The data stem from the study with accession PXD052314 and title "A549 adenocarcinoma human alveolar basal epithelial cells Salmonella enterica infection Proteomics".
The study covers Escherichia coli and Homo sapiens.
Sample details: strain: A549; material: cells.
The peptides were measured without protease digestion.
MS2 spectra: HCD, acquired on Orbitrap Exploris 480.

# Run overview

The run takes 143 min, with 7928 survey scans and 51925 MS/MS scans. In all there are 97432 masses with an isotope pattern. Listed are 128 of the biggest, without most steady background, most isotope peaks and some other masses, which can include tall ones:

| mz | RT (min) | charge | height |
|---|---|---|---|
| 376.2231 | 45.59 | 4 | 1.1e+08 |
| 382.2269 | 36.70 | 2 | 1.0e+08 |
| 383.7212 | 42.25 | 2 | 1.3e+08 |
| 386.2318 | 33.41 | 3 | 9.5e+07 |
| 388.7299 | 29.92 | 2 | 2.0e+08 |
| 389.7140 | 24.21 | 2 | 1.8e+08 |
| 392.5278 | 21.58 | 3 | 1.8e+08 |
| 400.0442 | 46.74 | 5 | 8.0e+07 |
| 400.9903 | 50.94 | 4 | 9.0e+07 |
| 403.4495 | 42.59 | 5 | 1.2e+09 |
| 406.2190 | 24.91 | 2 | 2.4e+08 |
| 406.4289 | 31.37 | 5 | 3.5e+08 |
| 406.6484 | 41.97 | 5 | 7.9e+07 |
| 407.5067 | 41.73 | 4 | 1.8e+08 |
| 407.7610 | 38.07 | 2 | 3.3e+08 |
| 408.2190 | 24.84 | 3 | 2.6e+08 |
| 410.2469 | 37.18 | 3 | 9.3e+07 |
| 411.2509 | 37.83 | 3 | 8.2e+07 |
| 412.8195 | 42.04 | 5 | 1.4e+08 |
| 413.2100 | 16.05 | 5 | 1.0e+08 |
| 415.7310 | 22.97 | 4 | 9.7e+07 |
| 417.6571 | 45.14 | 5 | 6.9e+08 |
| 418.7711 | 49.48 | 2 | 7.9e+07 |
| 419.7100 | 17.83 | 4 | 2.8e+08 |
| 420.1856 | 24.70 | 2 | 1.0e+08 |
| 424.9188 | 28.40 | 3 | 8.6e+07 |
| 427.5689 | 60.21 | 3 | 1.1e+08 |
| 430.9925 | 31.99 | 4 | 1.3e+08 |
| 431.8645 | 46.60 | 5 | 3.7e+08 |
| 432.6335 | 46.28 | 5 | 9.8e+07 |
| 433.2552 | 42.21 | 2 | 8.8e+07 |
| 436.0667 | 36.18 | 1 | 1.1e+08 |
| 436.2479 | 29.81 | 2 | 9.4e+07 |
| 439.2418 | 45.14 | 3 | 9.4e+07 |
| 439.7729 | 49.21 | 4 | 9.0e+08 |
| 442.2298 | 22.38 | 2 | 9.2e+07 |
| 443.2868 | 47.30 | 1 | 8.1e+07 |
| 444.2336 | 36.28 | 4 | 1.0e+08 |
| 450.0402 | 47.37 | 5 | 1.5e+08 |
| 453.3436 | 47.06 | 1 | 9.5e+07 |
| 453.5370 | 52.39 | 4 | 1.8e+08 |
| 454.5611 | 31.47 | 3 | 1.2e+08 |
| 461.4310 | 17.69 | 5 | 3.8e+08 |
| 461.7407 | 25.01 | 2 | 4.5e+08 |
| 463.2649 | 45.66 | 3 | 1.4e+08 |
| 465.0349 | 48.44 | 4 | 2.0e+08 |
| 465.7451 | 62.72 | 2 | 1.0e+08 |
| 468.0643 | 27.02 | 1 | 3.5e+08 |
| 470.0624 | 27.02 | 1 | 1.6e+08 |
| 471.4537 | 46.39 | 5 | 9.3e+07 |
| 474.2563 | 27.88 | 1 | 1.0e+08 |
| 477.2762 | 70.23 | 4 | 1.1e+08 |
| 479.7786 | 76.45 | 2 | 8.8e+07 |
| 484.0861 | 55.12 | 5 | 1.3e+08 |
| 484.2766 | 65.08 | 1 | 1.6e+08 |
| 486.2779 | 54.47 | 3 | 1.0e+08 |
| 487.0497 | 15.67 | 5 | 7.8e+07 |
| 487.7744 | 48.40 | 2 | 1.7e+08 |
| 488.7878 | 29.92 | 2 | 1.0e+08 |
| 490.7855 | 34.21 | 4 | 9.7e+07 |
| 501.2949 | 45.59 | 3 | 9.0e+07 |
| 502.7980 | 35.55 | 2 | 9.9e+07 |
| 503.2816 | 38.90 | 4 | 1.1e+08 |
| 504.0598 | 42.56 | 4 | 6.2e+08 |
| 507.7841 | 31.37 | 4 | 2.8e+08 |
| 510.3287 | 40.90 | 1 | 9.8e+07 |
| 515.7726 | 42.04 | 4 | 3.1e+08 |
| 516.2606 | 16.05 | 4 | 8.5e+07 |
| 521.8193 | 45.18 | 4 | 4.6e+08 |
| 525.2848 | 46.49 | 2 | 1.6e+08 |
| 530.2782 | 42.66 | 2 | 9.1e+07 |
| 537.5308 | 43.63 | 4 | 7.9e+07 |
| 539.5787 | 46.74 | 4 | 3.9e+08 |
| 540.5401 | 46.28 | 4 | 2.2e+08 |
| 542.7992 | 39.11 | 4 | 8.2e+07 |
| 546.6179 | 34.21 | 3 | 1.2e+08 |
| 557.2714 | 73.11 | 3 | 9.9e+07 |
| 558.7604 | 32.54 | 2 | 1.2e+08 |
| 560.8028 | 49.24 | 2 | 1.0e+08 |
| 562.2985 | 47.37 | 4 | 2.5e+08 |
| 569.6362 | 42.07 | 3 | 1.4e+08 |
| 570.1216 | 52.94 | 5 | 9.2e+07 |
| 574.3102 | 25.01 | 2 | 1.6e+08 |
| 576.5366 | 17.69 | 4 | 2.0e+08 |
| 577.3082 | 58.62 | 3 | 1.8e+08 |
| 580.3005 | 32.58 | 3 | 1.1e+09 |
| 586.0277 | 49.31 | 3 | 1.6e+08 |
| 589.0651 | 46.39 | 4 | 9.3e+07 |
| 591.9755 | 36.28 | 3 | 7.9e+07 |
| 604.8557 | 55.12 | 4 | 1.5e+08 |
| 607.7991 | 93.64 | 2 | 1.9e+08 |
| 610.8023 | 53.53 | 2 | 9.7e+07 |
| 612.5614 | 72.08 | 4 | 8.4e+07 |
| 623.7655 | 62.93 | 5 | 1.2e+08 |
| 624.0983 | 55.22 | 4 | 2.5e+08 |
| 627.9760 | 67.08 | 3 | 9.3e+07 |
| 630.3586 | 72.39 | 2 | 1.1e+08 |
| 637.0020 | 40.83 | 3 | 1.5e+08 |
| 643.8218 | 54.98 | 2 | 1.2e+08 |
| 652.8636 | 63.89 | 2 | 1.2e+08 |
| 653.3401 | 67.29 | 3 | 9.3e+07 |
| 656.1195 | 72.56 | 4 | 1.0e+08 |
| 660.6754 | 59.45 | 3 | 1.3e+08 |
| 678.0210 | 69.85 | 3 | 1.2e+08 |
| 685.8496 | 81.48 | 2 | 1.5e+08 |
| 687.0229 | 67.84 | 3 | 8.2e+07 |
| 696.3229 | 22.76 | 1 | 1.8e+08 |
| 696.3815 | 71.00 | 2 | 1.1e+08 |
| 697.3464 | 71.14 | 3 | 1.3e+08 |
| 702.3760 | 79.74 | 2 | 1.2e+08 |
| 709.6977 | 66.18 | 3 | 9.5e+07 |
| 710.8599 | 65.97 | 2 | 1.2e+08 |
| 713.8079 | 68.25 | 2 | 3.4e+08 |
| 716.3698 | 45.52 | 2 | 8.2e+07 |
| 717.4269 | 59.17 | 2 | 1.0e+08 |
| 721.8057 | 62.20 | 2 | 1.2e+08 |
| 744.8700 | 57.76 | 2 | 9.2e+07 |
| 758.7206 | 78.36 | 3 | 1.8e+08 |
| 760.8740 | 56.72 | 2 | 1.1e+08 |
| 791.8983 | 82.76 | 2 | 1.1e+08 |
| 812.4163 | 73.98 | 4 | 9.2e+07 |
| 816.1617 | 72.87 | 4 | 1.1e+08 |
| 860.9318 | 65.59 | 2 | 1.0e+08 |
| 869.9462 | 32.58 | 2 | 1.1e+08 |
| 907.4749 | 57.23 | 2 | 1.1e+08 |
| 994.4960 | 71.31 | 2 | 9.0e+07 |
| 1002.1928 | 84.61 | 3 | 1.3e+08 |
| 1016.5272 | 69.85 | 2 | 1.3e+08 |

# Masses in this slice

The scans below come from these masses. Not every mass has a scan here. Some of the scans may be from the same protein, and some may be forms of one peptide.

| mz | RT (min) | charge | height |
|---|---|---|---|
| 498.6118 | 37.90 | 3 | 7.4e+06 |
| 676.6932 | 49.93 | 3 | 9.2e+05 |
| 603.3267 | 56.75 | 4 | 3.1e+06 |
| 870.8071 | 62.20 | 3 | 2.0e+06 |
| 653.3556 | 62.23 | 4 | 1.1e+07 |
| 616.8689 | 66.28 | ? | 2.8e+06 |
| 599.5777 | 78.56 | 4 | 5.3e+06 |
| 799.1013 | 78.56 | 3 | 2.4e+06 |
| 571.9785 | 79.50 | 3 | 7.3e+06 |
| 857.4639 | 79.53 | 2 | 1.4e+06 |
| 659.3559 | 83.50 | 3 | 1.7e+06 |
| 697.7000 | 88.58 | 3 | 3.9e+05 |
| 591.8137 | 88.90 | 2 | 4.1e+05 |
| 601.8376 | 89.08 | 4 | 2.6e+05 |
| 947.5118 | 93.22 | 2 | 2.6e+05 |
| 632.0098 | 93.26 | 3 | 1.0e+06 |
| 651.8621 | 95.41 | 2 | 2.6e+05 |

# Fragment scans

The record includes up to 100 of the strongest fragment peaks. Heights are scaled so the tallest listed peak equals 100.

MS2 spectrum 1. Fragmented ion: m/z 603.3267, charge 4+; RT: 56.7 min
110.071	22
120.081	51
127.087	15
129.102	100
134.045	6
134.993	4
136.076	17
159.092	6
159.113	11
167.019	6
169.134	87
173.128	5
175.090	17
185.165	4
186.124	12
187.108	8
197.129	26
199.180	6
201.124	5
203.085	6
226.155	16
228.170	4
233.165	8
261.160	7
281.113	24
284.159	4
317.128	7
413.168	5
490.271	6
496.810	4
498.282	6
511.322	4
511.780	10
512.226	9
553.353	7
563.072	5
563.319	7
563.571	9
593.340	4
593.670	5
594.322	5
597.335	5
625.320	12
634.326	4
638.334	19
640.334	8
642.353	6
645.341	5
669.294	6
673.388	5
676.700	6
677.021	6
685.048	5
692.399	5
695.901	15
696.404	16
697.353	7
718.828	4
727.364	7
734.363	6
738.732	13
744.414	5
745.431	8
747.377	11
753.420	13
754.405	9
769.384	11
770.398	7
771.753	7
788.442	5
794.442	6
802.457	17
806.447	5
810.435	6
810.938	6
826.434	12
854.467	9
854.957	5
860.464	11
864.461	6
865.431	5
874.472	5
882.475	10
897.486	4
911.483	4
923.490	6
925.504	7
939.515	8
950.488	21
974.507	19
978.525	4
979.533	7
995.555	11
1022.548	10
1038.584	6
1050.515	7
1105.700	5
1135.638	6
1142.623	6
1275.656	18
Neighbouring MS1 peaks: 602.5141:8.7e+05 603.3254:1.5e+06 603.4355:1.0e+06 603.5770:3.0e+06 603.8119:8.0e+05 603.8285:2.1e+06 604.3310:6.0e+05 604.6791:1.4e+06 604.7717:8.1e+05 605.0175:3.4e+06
Proposed peptide: PVSVKPGEEVIPKDENGKILFD, very strong
From: Aldo-keto reductase family 1 member C1 (AKR1C1, Q04828) (or a close relative)
Peak labels:
134.045 → y1
281.113 → y2
692.399 → y6
806.447 → y7
1050.515 → y9
1275.656 → y11
638.334 → y11^2+
744.414 → y13^2+
950.488 → y17^2+
676.700 → y18^3+
738.732 → y20^3+
771.753 → y21^3+
197.129 → b2
284.159 → b3
511.322 → b5
794.442 → b8
923.490 → b9
1022.548 → b10
511.780 → b10^2+
1135.638 → b11
788.442 → y7-H2O
864.461 → y15-H2O^2+
169.134 → a2
413.168 → int. PGEE
625.320 → int. PGEEVI
120.081 → immonium F

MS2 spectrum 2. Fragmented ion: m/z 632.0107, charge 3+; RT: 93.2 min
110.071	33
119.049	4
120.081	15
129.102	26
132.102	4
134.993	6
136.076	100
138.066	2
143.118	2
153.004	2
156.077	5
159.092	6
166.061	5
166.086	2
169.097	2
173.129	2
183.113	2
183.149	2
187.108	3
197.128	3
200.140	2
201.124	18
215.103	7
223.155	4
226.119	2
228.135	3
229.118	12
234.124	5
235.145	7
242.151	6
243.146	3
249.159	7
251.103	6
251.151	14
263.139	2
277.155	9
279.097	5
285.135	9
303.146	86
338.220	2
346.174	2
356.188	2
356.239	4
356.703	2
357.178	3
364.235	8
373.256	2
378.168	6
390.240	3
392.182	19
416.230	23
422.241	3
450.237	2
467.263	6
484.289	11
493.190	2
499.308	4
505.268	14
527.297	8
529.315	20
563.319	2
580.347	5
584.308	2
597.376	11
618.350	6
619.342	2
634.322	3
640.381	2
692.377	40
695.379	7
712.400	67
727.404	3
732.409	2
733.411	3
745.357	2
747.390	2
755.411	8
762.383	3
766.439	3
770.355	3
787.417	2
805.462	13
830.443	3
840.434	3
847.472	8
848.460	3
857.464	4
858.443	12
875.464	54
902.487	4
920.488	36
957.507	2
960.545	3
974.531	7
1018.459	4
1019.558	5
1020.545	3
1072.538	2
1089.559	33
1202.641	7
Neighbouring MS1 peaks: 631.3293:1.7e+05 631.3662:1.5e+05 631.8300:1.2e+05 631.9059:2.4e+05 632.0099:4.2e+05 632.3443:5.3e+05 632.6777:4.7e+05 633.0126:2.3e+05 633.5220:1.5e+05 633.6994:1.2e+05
Proposed peptide: KNLQLDYVDLYLIHF, very strong
From: Aldo-keto reductase family 1 member C1 (AKR1C1, Q04828) (or a close relative)
Peak labels:
166.086 → y1
303.146 → y2
416.230 → y3
529.315 → y4
692.377 → y5
805.462 → y6
920.488 → y7
1019.558 → y8
243.146 → b2
484.289 → b4
597.376 → b5
712.400 → b6
356.703 → b6^2+
875.464 → b7
974.531 → b8
1089.559 → b9
1202.641 → b10
285.135 → y2-H2O
902.487 → y7-H2O
226.119 → b2-NH3
338.220 → b3-H2O
467.263 → b4-NH3
580.347 → b5-NH3
695.379 → b6-NH3
858.443 → b7-NH3
957.507 → b8-NH3
1072.538 → b9-NH3
847.472 → a7
187.108 → int. VD-CO
200.140 → int. NL-CO
201.124 → int. LD-CO
215.103 → int. VD
223.155 → int. IH-CO
228.135 → int. NL
229.118 → int. LD
235.145 → int. YV-CO
242.151 → int. LQ
249.159 → int. LY-CO
251.103 → int. DY-CO
251.151 → int. IH
263.139 → int. YV
277.155 → int. LY
279.097 → int. DY
357.178 → int. QLD
364.235 → int. LIH
378.168 → int. DYV
390.240 → int. LYL
392.182 → int. LDY
493.190 → int. DYVD
505.268 → int. DLYL
527.297 → int. YLIH
110.071 → immonium H
120.081 → immonium F
136.076 → immonium Y

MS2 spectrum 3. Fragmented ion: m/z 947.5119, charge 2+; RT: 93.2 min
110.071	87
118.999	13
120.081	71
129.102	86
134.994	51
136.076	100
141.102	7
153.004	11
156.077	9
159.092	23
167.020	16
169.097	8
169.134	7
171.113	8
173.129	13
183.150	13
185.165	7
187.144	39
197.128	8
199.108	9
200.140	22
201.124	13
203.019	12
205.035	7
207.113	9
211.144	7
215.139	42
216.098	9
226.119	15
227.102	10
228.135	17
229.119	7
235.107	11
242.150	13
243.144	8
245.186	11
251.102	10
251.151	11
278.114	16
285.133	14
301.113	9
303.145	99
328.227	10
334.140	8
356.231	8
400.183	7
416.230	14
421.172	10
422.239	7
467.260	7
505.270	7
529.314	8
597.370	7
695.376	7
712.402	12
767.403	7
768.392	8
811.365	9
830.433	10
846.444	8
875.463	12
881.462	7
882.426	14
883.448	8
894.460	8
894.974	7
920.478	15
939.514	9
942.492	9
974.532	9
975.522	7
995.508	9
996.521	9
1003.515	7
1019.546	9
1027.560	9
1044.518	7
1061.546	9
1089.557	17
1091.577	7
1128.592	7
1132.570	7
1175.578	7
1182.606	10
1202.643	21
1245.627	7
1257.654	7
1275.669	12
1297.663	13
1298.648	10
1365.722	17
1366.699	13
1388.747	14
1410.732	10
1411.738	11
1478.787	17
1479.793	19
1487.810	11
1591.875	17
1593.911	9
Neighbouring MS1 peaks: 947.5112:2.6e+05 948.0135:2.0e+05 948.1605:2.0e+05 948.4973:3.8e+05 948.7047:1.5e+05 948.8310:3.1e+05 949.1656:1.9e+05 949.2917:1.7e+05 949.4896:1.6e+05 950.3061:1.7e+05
The same neutral mass as scan 2, in a different charge state and at about the same time. The peaks in common include that scan's b8, b9, b10, y2, y3, y4, y7 and y8.
Proposed peptide: KNLQLDYVDLYLIHF, very strong
From: Aldo-keto reductase family 1 member C1 (AKR1C1, Q04828) (or a close relative)
Peak labels:
303.145 → y2
416.230 → y3
529.314 → y4
920.478 → y7
1019.546 → y8
1182.606 → y9
1297.663 → y10
1410.732 → y11
883.448 → y14^2+
243.144 → b2
356.231 → b3
597.370 → b5
712.402 → b6
875.463 → b7
974.532 → b8
1089.557 → b9
1202.643 → b10
1365.722 → b11
1478.787 → b12
1591.875 → b13
285.133 → y2-H2O
226.119 → b2-NH3
467.260 → b4-NH3
695.376 → b6-NH3
200.140 → int. NL-CO
201.124 → int. LD-CO
228.135 → int. NL
229.119 → int. LD
242.150 → int. LQ
251.151 → int. IH
110.071 → immonium H
120.081 → immonium F
136.076 → immonium Y
1411.738 → y11 isotope
1479.793 → b12 isotope

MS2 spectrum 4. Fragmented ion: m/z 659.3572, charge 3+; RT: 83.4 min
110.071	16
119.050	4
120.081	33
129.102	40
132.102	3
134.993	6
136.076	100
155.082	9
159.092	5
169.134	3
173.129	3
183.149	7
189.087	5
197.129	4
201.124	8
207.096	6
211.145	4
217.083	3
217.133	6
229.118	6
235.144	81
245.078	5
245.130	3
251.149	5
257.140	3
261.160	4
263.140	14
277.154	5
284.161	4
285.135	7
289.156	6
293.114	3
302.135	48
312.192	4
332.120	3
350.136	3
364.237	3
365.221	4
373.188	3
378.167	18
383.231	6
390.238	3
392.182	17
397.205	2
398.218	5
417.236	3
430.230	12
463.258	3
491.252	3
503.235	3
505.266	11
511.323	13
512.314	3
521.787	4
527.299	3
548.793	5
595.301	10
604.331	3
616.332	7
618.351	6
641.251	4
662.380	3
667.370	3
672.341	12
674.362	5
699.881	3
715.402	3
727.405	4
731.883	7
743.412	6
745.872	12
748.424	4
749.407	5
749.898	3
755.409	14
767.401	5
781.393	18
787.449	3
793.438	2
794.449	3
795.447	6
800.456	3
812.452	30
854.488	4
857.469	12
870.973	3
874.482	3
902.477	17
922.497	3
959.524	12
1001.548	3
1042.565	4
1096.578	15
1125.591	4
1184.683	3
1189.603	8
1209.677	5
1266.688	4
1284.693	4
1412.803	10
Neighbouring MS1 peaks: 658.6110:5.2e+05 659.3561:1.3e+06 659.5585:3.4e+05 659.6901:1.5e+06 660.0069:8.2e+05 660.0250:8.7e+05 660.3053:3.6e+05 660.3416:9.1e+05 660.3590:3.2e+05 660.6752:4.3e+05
Proposed peptide: YVDLYLIHFPVSVKPGE, very strong
From: Aldo-keto reductase family 1 member C1 (AKR1C1, Q04828) (or a close relative)
Peak labels:
302.135 → y3
430.230 → y4
616.332 → y6
715.402 → y7
812.452 → y8
959.524 → y9
1096.578 → y10
548.793 → y10^2+
1209.677 → y11
743.412 → y13^2+
857.469 → y15^2+
263.140 → b2
378.167 → b3
491.252 → b4
767.401 → b6
794.449 → y8-H2O
398.218 → y8-NH3^2+
245.130 → b2-H2O
235.144 → a2
463.258 → a4
155.082 → int. PG
169.134 → int. PV-CO
197.129 → int. PV
201.124 → int. DL-CO
229.118 → int. DL
251.149 → int. IH
257.140 → int. HF-CO
277.154 → int. LY
284.161 → int. PVS
285.135 → int. HF
364.237 → int. LIH
383.231 → int. PVSV
390.238 → int. LYL
392.182 → int. DLY
505.266 → int. DLYL
511.323 → int. PVSVK
527.299 → int. YLIH
110.071 → immonium H
120.081 → immonium F
136.076 → immonium Y
Looks chimeric with: PFPRLHFFM(+15.99)PGFAPLTS, charge 3, m/z 660.01; its peaks: y2 207.096, y4 417.236, b6 748.424, b8 1042.565, b9 1189.603

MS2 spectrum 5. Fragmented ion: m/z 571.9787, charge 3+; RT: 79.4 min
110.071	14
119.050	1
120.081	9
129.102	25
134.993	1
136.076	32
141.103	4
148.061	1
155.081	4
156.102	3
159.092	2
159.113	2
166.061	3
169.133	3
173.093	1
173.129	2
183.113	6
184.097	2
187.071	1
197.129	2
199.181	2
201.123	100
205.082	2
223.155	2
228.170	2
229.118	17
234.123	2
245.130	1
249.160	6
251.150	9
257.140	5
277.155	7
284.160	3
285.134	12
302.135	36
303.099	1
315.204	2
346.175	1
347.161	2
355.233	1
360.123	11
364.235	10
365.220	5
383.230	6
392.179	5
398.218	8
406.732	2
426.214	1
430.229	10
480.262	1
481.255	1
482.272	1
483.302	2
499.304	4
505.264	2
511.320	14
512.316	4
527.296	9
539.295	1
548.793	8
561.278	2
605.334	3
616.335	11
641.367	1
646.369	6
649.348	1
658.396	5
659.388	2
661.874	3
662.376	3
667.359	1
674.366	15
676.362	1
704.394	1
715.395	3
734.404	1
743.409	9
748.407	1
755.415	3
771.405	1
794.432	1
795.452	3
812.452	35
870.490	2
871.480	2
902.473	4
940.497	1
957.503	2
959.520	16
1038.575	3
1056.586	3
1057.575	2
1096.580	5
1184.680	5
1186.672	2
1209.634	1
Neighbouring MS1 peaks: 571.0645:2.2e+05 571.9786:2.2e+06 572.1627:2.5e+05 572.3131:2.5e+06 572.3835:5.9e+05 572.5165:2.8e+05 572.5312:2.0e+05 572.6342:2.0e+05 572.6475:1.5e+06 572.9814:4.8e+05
Relative to scan 4, the neutral mass is about 262.14 Da lighter. The peaks in common include that scan's y4, y6, y7, y8, y9, y10, y10^2+ and y13^2+. Shifted by that mass: scan 4's b4 to 229.118 (b2 here), b6 to 505.264 (b4 here).
Proposed peptide: DLYLIHFPVSVKPGE, very strong
From: Aldo-keto reductase family 1 member C1 (AKR1C1, Q04828) (or a close relative)
Peak labels:
148.061 → y1
205.082 → y2
302.135 → y3
430.229 → y4
616.335 → y6
715.395 → y7
812.452 → y8
406.732 → y8^2+
959.520 → y9
480.262 → y9^2+
1096.580 → y10
548.793 → y10^2+
605.334 → y11^2+
661.874 → y12^2+
743.409 → y13^2+
229.118 → b2
392.179 → b3
505.264 → b4
755.415 → b6
902.473 → b7
187.071 → y2-H2O
794.432 → y8-H2O
398.218 → y8-NH3^2+
734.404 → y13-H2O^2+
201.123 → a2
155.081 → int. PG
169.133 → int. PV-CO
197.129 → int. PV
223.155 → int. IH-CO
228.170 → int. VK
245.130 → int. FP
249.160 → int. LY-CO
251.150 → int. IH
257.140 → int. HF-CO
277.155 → int. LY
284.160 → int. PVS
285.134 → int. HF
315.204 → int. SVK
364.235 → int. LIH
383.230 → int. PVSV
481.255 → int. HFPV
511.320 → int. PVSVK
527.296 → int. YLIH
110.071 → immonium H
120.081 → immonium F
136.076 → immonium Y
662.376 → y12^2+ isotope

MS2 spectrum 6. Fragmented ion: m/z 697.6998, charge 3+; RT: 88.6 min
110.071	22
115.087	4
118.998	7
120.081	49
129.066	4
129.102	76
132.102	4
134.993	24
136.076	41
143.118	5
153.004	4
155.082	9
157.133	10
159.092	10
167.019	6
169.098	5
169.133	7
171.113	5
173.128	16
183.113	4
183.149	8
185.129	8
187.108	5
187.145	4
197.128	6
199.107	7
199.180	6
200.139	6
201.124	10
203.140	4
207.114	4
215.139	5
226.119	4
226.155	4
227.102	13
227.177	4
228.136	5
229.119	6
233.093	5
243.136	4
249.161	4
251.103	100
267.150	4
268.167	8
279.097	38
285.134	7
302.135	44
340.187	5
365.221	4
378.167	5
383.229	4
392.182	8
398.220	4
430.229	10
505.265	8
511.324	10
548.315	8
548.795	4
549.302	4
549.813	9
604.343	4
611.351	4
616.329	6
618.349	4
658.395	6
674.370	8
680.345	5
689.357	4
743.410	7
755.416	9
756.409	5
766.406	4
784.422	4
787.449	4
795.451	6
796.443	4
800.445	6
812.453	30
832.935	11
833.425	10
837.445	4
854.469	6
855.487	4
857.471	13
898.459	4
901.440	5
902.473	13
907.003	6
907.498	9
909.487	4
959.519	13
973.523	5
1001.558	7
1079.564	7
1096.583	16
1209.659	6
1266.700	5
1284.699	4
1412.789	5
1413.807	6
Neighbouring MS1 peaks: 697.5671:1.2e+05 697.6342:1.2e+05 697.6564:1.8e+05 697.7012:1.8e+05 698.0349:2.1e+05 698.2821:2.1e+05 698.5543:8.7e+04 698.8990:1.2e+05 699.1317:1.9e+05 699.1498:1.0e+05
Relative to scan 4, the neutral mass is about 115.03 Da heavier. Shared peaks include scan 4's y6, y8, y9, y10, y10^2+, y11, y13^2+ and y15^2+. Shifted by that mass: that scan's b2 to 378.167 (b3 here).
Proposed peptide: DYVDLYLIHFPVSVKPGE, very strong
From: Aldo-keto reductase family 1 member C1 (AKR1C1, Q04828) (or a close relative)
Peak labels:
302.135 → y3
430.229 → y4
616.329 → y6
812.453 → y8
959.519 → y9
1096.583 → y10
548.795 → y10^2+
1209.659 → y11
743.410 → y13^2+
857.471 → y15^2+
907.003 → y16^2+
279.097 → b2
378.167 → b3
398.220 → y8-NH3^2+
1079.564 → y10-NH3
251.103 → a2
155.082 → int. PG
169.098 → int. VS-H2O
169.133 → int. PV-CO
187.108 → int. VS
197.128 → int. PV
199.180 → int. LI-CO
201.124 → int. DL-CO
226.155 → int. KP
227.177 → int. LI
229.119 → int. DL
285.134 → int. HF
383.229 → int. PVSV
392.182 → int. DLY
505.265 → int. DLYL
511.324 → int. PVSVK
110.071 → immonium H
120.081 → immonium F
136.076 → immonium Y
549.302 → y10^2+ isotope
907.498 → y16^2+ isotope

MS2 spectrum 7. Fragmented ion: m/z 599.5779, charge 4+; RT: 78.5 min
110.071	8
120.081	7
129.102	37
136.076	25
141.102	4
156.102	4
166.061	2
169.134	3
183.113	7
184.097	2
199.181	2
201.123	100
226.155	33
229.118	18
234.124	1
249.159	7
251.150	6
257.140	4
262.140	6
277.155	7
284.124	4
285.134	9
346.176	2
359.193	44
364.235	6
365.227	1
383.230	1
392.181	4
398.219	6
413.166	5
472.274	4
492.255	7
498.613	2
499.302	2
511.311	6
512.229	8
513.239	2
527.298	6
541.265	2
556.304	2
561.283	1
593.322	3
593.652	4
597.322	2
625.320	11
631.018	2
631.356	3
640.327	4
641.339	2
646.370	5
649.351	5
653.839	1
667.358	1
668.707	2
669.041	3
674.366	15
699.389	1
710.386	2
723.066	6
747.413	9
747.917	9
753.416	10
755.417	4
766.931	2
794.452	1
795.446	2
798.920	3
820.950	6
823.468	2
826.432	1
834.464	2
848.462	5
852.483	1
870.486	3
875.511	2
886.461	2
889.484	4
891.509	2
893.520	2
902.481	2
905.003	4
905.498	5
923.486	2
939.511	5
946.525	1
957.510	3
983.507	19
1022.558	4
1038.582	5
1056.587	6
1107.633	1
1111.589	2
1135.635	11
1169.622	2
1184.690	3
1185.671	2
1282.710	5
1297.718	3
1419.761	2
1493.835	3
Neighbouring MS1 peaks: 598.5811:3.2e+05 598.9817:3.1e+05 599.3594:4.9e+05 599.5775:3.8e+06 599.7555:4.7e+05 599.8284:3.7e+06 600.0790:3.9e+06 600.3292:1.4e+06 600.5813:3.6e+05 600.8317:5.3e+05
Relative to scan 5, the neutral mass is about 681.37 Da heavier. The peaks in common include scan 5's b2, b3, b6 and b7. Shifted by that mass: scan 5's y2 to 886.461 (y8 here), y3 to 983.507 (y9 here), y4 to 1111.589 (y10 here), y6 to 1297.718 (y12 here), y8 to 1493.835 (y14 here).
Proposed peptide: DLYLIHFPVSVKPGEEVIPKD, very strong
From: Aldo-keto reductase family 1 member C1 (AKR1C1, Q04828) (or a close relative)
Peak labels:
262.140 → y2
359.193 → y3
472.274 → y4
886.461 → y8
983.507 → y9
492.255 → y9^2+
1111.589 → y10
556.304 → y10^2+
1297.718 → y12
649.351 → y12^2+
1493.835 → y14
747.413 → y14^2+
498.613 → y14^3+
820.950 → y15^2+
889.484 → y16^2+
631.018 → y17^3+
668.707 → y18^3+
723.066 → y19^3+
229.118 → b2
392.181 → b3
755.417 → b6
902.481 → b7
593.322 → b10^2+
848.462 → b15^2+
597.322 → y11-NH3^2+
201.123 → a2
226.155 → int. KP
249.159 → int. LY-CO
251.150 → int. IH
257.140 → int. HF-CO
277.155 → int. LY
284.124 → int. PGE
285.134 → int. HF
364.235 → int. LIH
383.230 → int. PVSV
398.219 → int. IHF
413.166 → int. PGEE
527.298 → int. YLIH
625.320 → int. PGEEVI
110.071 → immonium H
120.081 → immonium F
136.076 → immonium Y
631.356 → y17^3+ isotope
669.041 → y18^3+ isotope
747.917 → y14^2+ isotope

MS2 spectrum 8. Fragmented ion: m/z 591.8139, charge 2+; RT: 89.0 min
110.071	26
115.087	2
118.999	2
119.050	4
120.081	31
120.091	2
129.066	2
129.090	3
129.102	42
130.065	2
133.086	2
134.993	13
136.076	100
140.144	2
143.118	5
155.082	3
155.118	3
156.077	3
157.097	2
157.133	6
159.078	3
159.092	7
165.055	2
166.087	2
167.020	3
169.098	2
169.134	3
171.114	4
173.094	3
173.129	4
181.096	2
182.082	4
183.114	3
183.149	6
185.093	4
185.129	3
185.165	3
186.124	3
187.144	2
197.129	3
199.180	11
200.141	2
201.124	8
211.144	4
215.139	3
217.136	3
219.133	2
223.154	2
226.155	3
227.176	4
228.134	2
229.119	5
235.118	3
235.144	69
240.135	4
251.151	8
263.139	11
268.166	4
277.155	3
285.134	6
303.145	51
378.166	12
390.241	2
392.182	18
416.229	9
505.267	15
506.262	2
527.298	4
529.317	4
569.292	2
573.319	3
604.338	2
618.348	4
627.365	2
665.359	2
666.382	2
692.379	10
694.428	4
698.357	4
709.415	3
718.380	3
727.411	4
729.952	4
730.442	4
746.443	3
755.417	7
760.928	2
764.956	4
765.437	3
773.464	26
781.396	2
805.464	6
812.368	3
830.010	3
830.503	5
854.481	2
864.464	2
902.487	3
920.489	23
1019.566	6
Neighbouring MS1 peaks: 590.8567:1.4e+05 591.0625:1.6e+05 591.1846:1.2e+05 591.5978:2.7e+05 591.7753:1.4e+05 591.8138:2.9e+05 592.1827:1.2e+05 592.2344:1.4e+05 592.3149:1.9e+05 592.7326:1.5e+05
Proposed peptide: YVDLYLIHF, weak; alternatively YVDLYLLHF, weak
The sequence fits with Ile and with Leu.
From: Aldo-keto reductase family 1 member C1 (AKR1C1, Q04828) (or a close relative)
Peak labels (first sequence):
166.087 → y1
303.145 → y2
416.229 → y3
529.317 → y4
692.379 → y5
805.464 → y6
920.489 → y7
1019.566 → y8
263.139 → b2
378.166 → b3
285.134 → y2-H2O
902.487 → y7-H2O
235.144 → a2
199.180 → int. LI-CO
201.124 → int. DL-CO
223.154 → int. IH-CO
227.176 → int. LI
229.119 → int. DL
251.151 → int. IH
277.155 → int. LY
390.241 → int. LYL
392.182 → int. DLY
505.267 → int. DLYL
527.298 → int. YLIH
110.071 → immonium H
120.081 → immonium F
136.076 → immonium Y

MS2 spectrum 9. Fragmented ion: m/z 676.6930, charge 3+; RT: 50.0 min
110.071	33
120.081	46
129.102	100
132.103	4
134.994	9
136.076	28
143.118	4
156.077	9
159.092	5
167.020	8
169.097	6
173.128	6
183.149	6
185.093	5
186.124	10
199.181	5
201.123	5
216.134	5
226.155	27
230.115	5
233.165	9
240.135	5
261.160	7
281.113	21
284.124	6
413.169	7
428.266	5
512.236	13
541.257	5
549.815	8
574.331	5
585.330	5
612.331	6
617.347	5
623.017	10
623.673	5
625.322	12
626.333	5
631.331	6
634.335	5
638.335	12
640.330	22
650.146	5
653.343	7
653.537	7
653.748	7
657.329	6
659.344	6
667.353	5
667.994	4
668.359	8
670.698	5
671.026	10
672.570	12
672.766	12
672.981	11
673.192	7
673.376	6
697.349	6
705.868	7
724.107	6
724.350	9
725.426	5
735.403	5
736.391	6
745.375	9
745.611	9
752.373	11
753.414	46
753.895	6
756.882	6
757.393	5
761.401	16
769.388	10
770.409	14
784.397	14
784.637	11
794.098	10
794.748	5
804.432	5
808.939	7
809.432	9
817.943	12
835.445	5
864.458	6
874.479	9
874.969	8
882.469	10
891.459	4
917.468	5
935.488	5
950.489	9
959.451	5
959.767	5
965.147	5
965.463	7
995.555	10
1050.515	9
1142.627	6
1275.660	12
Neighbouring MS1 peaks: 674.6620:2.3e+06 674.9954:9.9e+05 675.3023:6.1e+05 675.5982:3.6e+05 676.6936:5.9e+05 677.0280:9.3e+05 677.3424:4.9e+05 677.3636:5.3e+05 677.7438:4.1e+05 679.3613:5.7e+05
Against scan 1, the neutral mass is about 382.22 Da lighter. The peaks in common include scan 1's y2, y9, y11, y11^2+ and y17^2+. Moved by the same mass: scan 1's b9 to 541.257 (b5 here), b10 to 640.330 (b6 here), b11 to 753.414 (b7 here).
Proposed peptide: KPGEEVIPKDENGKILFD, very strong
From: Aldo-keto reductase family 1 member C1 (AKR1C1, Q04828) (or a close relative)
Peak labels:
281.113 → y2
935.488 → y8
1050.515 → y9
1275.660 → y11
638.335 → y11^2+
808.939 → y14^2+
950.489 → y17^2+
226.155 → b2
541.257 → b5
640.330 → b6
753.414 → b7
697.349 → b13^2+
761.401 → b14^2+
817.943 → b15^2+
874.479 → b16^2+
917.468 → y8-H2O
864.458 → y15-H2O^2+
735.403 → b7-H2O
736.391 → b7-NH3
809.432 → b15-NH3^2+
612.331 → a6
670.698 → parent-H2O^3+
671.026 → parent-NH3^3+
284.124 → int. PGE
413.169 → int. PGEE
512.236 → int. PGEEV
625.322 → int. PGEEVI
120.081 → immonium F

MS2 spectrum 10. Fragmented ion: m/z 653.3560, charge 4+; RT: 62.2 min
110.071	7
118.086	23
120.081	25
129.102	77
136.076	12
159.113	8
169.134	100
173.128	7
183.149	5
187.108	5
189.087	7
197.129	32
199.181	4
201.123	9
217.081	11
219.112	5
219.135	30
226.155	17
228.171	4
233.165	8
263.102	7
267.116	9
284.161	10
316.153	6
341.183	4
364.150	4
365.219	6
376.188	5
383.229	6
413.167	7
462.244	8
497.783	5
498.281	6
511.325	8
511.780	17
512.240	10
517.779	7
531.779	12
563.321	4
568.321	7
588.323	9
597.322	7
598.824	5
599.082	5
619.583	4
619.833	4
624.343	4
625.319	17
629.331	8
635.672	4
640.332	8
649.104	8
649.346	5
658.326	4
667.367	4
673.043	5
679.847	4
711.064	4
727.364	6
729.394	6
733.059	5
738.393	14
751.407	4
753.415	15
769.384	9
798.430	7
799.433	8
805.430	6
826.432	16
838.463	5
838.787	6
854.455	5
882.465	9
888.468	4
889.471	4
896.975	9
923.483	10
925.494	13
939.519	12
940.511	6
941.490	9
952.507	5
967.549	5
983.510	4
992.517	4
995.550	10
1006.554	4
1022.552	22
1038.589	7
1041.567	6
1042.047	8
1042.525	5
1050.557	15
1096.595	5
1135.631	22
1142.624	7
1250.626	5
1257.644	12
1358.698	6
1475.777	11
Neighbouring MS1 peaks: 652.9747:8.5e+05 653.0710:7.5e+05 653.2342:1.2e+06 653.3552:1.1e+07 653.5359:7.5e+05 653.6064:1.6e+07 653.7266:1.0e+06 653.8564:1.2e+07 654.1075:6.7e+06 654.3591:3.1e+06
Compared with scan 1, this peptide measures about 200.12 Da heavier. Shared peaks include that scan's b2, b3, b5, b9, b10, b10^2+ and b11. Shifted by that mass, divided by the ion's charge: scan 1's y7 to 1006.554 (y9 here), y9 to 1250.626 (y11 here), y11 to 1475.777 (y13 here), y11^2+ to 738.393 (y13^2+ here), y17^2+ to 1050.557 (y19^2+ here).
Proposed peptide: PVSVKPGEEVIPKDENGKILFDTV, very strong
From: Aldo-keto reductase family 1 member C1 (AKR1C1, Q04828) (or a close relative)
Peak labels:
118.086 → y1
219.135 → y2
1006.554 → y9
1250.626 → y11
1475.777 → y13
738.393 → y13^2+
563.321 → y15^3+
649.346 → y17^3+
1050.557 → y19^2+
805.430 → y22^3+
838.463 → y23^3+
197.129 → b2
284.161 → b3
383.229 → b4
511.325 → b5
923.483 → b9
462.244 → b9^2+
1022.552 → b10
511.780 → b10^2+
1135.631 → b11
568.321 → b11^2+
888.468 → b17^2+
952.507 → b18^2+
673.043 → b19^3+
201.123 → y2-H2O
316.153 → y3-H2O
1042.047 → y19-NH3^2+
365.219 → b4-H2O
729.394 → b14-H2O^2+
169.134 → a2
649.104 → parent-NH3^4+
159.113 → int. VS-CO
187.108 → int. VS
189.087 → int. DT-CO
217.081 → int. DT
226.155 → int. KP
228.171 → int. VK
263.102 → int. FD
341.183 → int. PKD
364.150 → int. FDT
376.188 → int. LFD
413.167 → int. PGEE
625.319 → int. PGEEVI
120.081 → immonium F

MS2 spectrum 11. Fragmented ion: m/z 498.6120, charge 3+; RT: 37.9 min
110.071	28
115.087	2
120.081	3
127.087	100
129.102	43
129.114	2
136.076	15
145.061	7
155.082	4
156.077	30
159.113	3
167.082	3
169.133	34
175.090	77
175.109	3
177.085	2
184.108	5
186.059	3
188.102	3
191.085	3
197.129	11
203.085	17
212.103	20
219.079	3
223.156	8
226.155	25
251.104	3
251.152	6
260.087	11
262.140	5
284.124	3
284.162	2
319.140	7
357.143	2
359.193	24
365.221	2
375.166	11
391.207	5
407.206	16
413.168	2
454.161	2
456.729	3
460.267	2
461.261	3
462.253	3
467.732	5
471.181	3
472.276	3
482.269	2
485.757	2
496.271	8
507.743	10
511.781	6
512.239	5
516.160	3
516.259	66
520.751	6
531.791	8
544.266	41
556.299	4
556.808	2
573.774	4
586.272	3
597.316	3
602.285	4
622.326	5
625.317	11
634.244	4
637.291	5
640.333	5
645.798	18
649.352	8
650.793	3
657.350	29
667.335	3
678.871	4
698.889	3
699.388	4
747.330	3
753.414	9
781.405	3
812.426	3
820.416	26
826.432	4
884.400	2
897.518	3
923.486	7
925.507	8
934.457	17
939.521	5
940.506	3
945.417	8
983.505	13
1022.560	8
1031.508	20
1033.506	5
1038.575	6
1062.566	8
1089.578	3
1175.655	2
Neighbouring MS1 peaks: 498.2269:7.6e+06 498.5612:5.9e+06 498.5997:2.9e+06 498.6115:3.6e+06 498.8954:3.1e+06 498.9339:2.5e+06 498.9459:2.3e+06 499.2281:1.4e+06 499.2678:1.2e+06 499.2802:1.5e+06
Against scan 7, the neutral mass is about 901.47 Da lighter. Recurring here: scan 7's y2, y3, y4, y9, y10^2+ and y12^2+.
Proposed peptide: PVSVKPGEEVIPKD, strong
From: Aldo-keto reductase family 1 member C1 (AKR1C1, Q04828) (or a close relative)
Peak labels:
262.140 → y2
359.193 → y3
472.276 → y4
983.505 → y9
556.299 → y10^2+
649.352 → y12^2+
698.889 → y13^2+
197.129 → b2
284.162 → b3
923.486 → b9
1022.560 → b10
511.781 → b10^2+
365.221 → b4-H2O
169.133 → a2
699.388 → y13^2+ isotope
Looks chimeric with: AMSGDPNYLHRMT, charge 3, m/z 498.23; its peaks: b2 203.085, y2 251.104, y3 407.206, y4 544.266, y5 657.350, y6 820.416, y7 934.457, y8 1031.508

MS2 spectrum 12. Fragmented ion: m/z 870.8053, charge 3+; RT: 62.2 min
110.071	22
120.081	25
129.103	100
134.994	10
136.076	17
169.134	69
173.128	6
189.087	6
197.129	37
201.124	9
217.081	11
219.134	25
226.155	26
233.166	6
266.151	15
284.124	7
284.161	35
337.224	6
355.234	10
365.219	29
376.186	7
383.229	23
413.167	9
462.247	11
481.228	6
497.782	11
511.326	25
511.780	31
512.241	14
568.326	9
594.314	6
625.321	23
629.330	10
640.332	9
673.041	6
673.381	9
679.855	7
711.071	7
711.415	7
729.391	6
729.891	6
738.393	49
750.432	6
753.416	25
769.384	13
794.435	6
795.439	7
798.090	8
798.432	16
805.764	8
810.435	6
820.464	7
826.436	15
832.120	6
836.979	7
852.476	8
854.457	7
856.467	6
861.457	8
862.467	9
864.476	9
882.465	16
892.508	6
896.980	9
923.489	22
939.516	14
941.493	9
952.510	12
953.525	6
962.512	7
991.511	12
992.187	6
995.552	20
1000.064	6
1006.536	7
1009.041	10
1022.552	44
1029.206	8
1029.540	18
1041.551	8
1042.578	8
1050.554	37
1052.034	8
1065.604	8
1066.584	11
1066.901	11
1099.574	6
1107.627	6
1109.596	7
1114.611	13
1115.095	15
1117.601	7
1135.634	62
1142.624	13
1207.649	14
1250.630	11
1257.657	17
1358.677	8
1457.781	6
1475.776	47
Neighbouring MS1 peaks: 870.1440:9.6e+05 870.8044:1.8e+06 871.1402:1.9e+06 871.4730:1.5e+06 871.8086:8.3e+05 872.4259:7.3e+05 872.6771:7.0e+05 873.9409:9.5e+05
Same neutral mass as scan 10, at another charge and at about the same time. The peaks in common include that scan's b11, b11^2+, b18^2+, y2, y11, y13, y13^2+ and y19^2+.
Proposed peptide: PVSVKPGEEVIPKDENGKILFDTV, very strong
From: Aldo-keto reductase family 1 member C1 (AKR1C1, Q04828) (or a close relative)
Peak labels:
219.134 → y2
481.228 → y4
594.314 → y5
892.508 → y8
1250.630 → y11
1475.776 → y13
738.393 → y13^2+
1050.554 → y19^2+
1207.649 → y22^2+
197.129 → b2
284.161 → b3
383.229 → b4
511.326 → b5
794.435 → b8
923.489 → b9
462.247 → b9^2+
1022.552 → b10
511.780 → b10^2+
1135.634 → b11
568.326 → b11^2+
952.510 → b18^2+
1009.041 → b19^2+
1065.604 → b20^2+
201.124 → y2-H2O
1117.601 → y10-H2O
1041.551 → y19-H2O^2+
266.151 → b3-H2O
365.219 → b4-H2O
729.891 → b14-NH3^2+
169.134 → a2
355.234 → a4
189.087 → int. DT-CO
217.081 → int. DT
226.155 → int. KP
284.124 → int. PGE
376.186 → int. LFD
413.167 → int. PGEE
625.321 → int. PGEEVI
120.081 → immonium F

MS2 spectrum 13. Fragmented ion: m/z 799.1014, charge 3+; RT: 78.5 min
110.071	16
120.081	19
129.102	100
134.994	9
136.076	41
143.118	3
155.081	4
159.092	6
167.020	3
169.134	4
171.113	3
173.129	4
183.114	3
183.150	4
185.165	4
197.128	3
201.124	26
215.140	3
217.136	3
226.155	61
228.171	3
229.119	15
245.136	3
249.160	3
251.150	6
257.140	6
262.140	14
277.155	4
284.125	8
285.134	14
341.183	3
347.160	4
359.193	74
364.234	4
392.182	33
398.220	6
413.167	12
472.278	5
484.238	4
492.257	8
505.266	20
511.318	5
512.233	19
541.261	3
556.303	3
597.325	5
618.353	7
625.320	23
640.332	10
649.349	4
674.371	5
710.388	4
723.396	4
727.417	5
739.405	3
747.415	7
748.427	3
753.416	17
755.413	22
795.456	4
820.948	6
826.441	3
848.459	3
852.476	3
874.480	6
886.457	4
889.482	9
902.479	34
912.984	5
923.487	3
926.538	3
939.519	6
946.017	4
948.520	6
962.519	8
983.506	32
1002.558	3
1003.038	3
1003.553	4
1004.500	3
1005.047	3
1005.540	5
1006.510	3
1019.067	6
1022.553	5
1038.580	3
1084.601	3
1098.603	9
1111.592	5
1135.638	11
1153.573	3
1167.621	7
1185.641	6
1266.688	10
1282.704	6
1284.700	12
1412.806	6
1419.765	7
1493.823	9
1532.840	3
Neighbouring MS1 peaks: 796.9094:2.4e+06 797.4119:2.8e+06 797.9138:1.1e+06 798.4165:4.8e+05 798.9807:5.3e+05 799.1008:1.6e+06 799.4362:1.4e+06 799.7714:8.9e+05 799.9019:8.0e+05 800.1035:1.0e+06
The same neutral mass as scan 7, in a different charge state and at about the same time. Shared peaks include scan 7's y9^2+, y10, y10^2+, y12^2+, y14, y14^2+, y15^2+ and y16^2+.
Proposed peptide: DLYLIHFPVSVKPGEEVIPKD, very strong
From: Aldo-keto reductase family 1 member C1 (AKR1C1, Q04828) (or a close relative)
Peak labels:
262.140 → y2
359.193 → y3
472.278 → y4
886.457 → y8
983.506 → y9
492.257 → y9^2+
1111.592 → y10
556.303 → y10^2+
649.349 → y12^2+
1493.823 → y14
747.415 → y14^2+
820.948 → y15^2+
889.482 → y16^2+
946.017 → y17^2+
1002.558 → y18^2+
229.119 → b2
392.182 → b3
505.266 → b4
618.353 → b5
755.413 → b6
902.479 → b7
1098.603 → b9
1185.641 → b10
1284.700 → b11
1412.806 → b12
848.459 → b15^2+
912.984 → b16^2+
962.519 → b17^2+
1019.067 → b18^2+
341.183 → y3-H2O
597.325 → y11-NH3^2+
1167.621 → b10-H2O
1266.688 → b11-H2O
201.124 → a2
727.417 → a6
874.480 → a7
155.081 → int. PG
169.134 → int. PV-CO
197.128 → int. PV
226.155 → int. KP
228.171 → int. VK
249.160 → int. LY-CO
251.150 → int. IH
257.140 → int. HF-CO
277.155 → int. LY
284.125 → int. PGE
285.134 → int. HF
364.234 → int. LIH
398.220 → int. IHF
413.167 → int. PGEE
512.233 → int. PGEEV
625.320 → int. PGEEVI
110.071 → immonium H
120.081 → immonium F
136.076 → immonium Y

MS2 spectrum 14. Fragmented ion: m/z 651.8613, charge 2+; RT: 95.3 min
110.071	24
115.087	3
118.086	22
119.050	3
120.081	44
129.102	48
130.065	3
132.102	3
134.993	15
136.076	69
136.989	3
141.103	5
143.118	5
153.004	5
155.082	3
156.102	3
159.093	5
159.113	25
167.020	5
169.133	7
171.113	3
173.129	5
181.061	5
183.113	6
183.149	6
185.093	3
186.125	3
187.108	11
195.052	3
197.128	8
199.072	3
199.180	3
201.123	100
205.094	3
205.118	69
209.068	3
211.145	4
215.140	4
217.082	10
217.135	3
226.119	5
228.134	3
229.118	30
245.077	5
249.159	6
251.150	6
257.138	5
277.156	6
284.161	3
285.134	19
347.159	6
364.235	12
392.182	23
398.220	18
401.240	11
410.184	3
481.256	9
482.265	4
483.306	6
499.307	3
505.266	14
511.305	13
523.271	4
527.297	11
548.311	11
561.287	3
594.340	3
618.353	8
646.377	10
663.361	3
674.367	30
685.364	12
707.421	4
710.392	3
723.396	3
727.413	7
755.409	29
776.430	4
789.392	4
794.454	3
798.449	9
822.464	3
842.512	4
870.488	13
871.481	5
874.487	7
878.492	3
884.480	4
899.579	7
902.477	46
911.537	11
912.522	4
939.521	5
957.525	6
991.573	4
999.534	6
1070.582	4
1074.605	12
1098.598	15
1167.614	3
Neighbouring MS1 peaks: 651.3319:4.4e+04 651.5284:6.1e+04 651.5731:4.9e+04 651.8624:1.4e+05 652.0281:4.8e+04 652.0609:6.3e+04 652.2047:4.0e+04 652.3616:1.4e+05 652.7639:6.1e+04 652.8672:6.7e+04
Relative to scan 5, this peptide measures about 411.21 Da lighter. Recurring here: scan 5's b2, b3, b4, b6 and b7. Moved by the same mass: scan 5's y8 to 401.240 (y4 here), y9 to 548.311 (y5 here), y10 to 685.364 (y6 here).
Proposed peptide: DLYLIHFPVSV, very strong
From: Aldo-keto reductase family 1 member C1 (AKR1C1, Q04828) (or a close relative)
Peak labels:
118.086 → y1
205.118 → y2
401.240 → y4
548.311 → y5
685.364 → y6
798.449 → y7
911.537 → y8
1074.605 → y9
594.340 → y10^2+
229.118 → b2
392.182 → b3
505.266 → b4
618.353 → b5
755.409 → b6
902.477 → b7
999.534 → b8
1098.598 → b9
187.108 → y2-H2O
1167.614 → b10-H2O
201.123 → a2
727.413 → a6
874.487 → a7
169.133 → int. PV-CO
197.128 → int. PV
249.159 → int. LY-CO
251.150 → int. IH
257.138 → int. HF-CO
277.156 → int. LY
284.161 → int. PVS
285.134 → int. HF
364.235 → int. LIH
398.220 → int. IHF
481.256 → int. HFPV
511.305 → int. LIHF
527.297 → int. YLIH
110.071 → immonium H
120.081 → immonium F
136.076 → immonium Y

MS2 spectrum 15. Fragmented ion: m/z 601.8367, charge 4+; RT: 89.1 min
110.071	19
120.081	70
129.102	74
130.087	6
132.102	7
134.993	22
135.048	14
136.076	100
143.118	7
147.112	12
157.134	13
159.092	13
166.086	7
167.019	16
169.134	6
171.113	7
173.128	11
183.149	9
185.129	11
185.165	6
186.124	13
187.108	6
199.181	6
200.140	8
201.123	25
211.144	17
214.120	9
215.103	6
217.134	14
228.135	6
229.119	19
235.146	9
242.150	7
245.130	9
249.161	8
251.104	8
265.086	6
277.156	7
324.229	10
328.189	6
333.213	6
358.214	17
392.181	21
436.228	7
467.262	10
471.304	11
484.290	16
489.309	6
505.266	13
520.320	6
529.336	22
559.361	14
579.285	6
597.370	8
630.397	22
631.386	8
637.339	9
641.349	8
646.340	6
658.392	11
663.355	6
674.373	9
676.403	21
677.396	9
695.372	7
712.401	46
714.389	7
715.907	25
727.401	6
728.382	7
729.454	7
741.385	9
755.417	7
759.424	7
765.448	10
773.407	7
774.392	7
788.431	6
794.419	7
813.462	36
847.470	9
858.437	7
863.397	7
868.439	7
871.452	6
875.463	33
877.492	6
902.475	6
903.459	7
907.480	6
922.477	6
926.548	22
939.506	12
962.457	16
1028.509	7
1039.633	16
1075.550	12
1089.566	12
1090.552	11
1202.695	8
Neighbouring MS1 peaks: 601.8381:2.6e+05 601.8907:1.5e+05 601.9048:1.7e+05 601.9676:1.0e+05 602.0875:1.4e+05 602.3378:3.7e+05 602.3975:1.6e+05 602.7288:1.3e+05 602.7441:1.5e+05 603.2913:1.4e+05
Against scan 2, the neutral mass is about 510.31 Da heavier. The peaks in common include scan 2's b4, b5, b6, b7 and b9. Moved by the same mass: that scan's y1 to 676.403 (y6 here), y2 to 813.462 (y7 here), y3 to 926.548 (y8 here), y4 to 1039.633 (y9 here), y5 to 1202.695 (y10 here).
Proposed peptide: KNLQLDYVDLYLIHFPVSVK, very strong
From: Aldo-keto reductase family 1 member C1 (AKR1C1, Q04828) (or a close relative)
Peak labels:
147.112 → y1
333.213 → y3
529.336 → y5
676.403 → y6
813.462 → y7
926.548 → y8
1039.633 → y9
520.320 → y9^2+
1202.695 → y10
658.392 → y11^2+
715.907 → y12^2+
765.448 → y13^2+
759.424 → y19^3+
484.290 → b4
597.370 → b5
712.401 → b6
875.463 → b7
1089.566 → b9
129.102 → y1-H2O
130.087 → y1-NH3
467.262 → b4-NH3
695.372 → b6-NH3
858.437 → b7-NH3
847.470 → a7
187.108 → int. VS
200.140 → int. NL-CO
201.123 → int. LD-CO
215.103 → int. VD
217.134 → int. FP-CO
228.135 → int. NL
229.119 → int. LD
242.150 → int. LQ
245.130 → int. FP
249.161 → int. LY-CO
277.156 → int. LY
328.189 → int. VDL
392.181 → int. LDY
505.266 → int. DLYL
110.071 → immonium H
120.081 → immonium F
136.076 → immonium Y

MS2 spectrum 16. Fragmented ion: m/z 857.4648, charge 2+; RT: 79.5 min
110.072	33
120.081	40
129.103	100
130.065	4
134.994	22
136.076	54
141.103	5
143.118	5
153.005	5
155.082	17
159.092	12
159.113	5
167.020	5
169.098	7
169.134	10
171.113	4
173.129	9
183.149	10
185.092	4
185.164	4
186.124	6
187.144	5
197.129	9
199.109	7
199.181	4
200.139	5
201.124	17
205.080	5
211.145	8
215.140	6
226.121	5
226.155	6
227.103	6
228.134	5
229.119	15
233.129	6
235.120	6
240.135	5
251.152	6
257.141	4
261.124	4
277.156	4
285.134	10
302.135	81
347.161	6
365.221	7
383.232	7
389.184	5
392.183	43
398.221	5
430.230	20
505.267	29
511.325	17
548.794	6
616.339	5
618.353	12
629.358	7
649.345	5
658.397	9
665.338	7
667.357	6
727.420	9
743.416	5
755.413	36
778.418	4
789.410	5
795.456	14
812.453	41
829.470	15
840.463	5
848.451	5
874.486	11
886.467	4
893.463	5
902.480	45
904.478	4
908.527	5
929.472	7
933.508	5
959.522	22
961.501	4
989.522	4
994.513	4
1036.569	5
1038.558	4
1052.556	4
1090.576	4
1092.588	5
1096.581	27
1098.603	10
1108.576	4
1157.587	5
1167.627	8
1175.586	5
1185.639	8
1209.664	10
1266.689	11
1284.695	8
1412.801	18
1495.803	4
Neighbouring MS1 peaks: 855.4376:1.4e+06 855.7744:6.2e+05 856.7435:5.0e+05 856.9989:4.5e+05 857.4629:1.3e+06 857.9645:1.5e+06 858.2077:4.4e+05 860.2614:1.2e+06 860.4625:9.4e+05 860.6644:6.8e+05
Same neutral mass as scan 5, in a different charge state and at about the same time. Shared peaks include scan 5's y3, y4, y6, y8, y9, y10, y10^2+ and y13^2+.
Proposed peptide: DLYLIHFPVSVKPGE, very strong
From: Aldo-keto reductase family 1 member C1 (AKR1C1, Q04828) (or a close relative)
Peak labels:
205.080 → y2
302.135 → y3
430.230 → y4
616.339 → y6
812.453 → y8
959.522 → y9
1096.581 → y10
548.794 → y10^2+
1209.664 → y11
743.416 → y13^2+
229.119 → b2
392.183 → b3
505.267 → b4
618.353 → b5
755.413 → b6
902.480 → b7
1098.603 → b9
1185.639 → b10
1284.695 → b11
1412.801 → b12
398.221 → y8-NH3^2+
1167.627 → b10-H2O
1266.689 → b11-H2O
201.124 → a2
727.420 → a6
874.486 → a7
848.451 → parent-H2O^2+
155.082 → int. PG
169.134 → int. PV-CO
197.129 → int. PV
226.155 → int. KP
251.152 → int. IH
257.141 → int. HF-CO
277.156 → int. LY
285.134 → int. HF
383.232 → int. PVSV
511.325 → int. PVSVK
110.072 → immonium H
120.081 → immonium F
136.076 → immonium Y

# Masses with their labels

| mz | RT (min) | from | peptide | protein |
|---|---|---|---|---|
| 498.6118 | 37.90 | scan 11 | PVSVKPGEEVIPKD | AKR1C1 (or a close relative) |
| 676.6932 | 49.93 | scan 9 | KPGEEVIPKDENGKILFD | AKR1C1 (or a close relative) |
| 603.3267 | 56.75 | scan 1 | PVSVKPGEEVIPKDENGKILFD | AKR1C1 (or a close relative) |
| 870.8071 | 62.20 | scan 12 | PVSVKPGEEVIPKDENGKILFDTV | AKR1C1 (or a close relative) |
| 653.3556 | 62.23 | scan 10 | PVSVKPGEEVIPKDENGKILFDTV | AKR1C1 (or a close relative) |
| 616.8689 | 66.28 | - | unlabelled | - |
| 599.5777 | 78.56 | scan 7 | DLYLIHFPVSVKPGEEVIPKD | AKR1C1 (or a close relative) |
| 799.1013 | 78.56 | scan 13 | DLYLIHFPVSVKPGEEVIPKD | AKR1C1 (or a close relative) |
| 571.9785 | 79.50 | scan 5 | DLYLIHFPVSVKPGE | AKR1C1 (or a close relative) |
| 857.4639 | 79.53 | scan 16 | DLYLIHFPVSVKPGE | AKR1C1 (or a close relative) |
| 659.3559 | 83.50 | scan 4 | YVDLYLIHFPVSVKPGE | AKR1C1 (or a close relative) |
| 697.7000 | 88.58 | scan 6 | DYVDLYLIHFPVSVKPGE | AKR1C1 (or a close relative) |
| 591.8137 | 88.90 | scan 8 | YVDLYLIHF (I or L uncertain) | AKR1C1 (or a close relative) |
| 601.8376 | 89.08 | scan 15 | KNLQLDYVDLYLIHFPVSVK | AKR1C1 (or a close relative) |
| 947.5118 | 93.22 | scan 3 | KNLQLDYVDLYLIHF | AKR1C1 (or a close relative) |
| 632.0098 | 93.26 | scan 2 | KNLQLDYVDLYLIHF | AKR1C1 (or a close relative) |
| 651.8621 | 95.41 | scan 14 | DLYLIHFPVSV | AKR1C1 (or a close relative) |

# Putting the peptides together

- Scans 1, 2, 3, 4, 5, 6, 7, 8, 9, 10, 11, 12, 13, 14, 15 and 16: 12 peptides of Aldo-keto reductase family 1 member C1 (AKR1C1, Q04828). These scans cover residues 104-142 of its 323 residues. Each could also come from a close relative.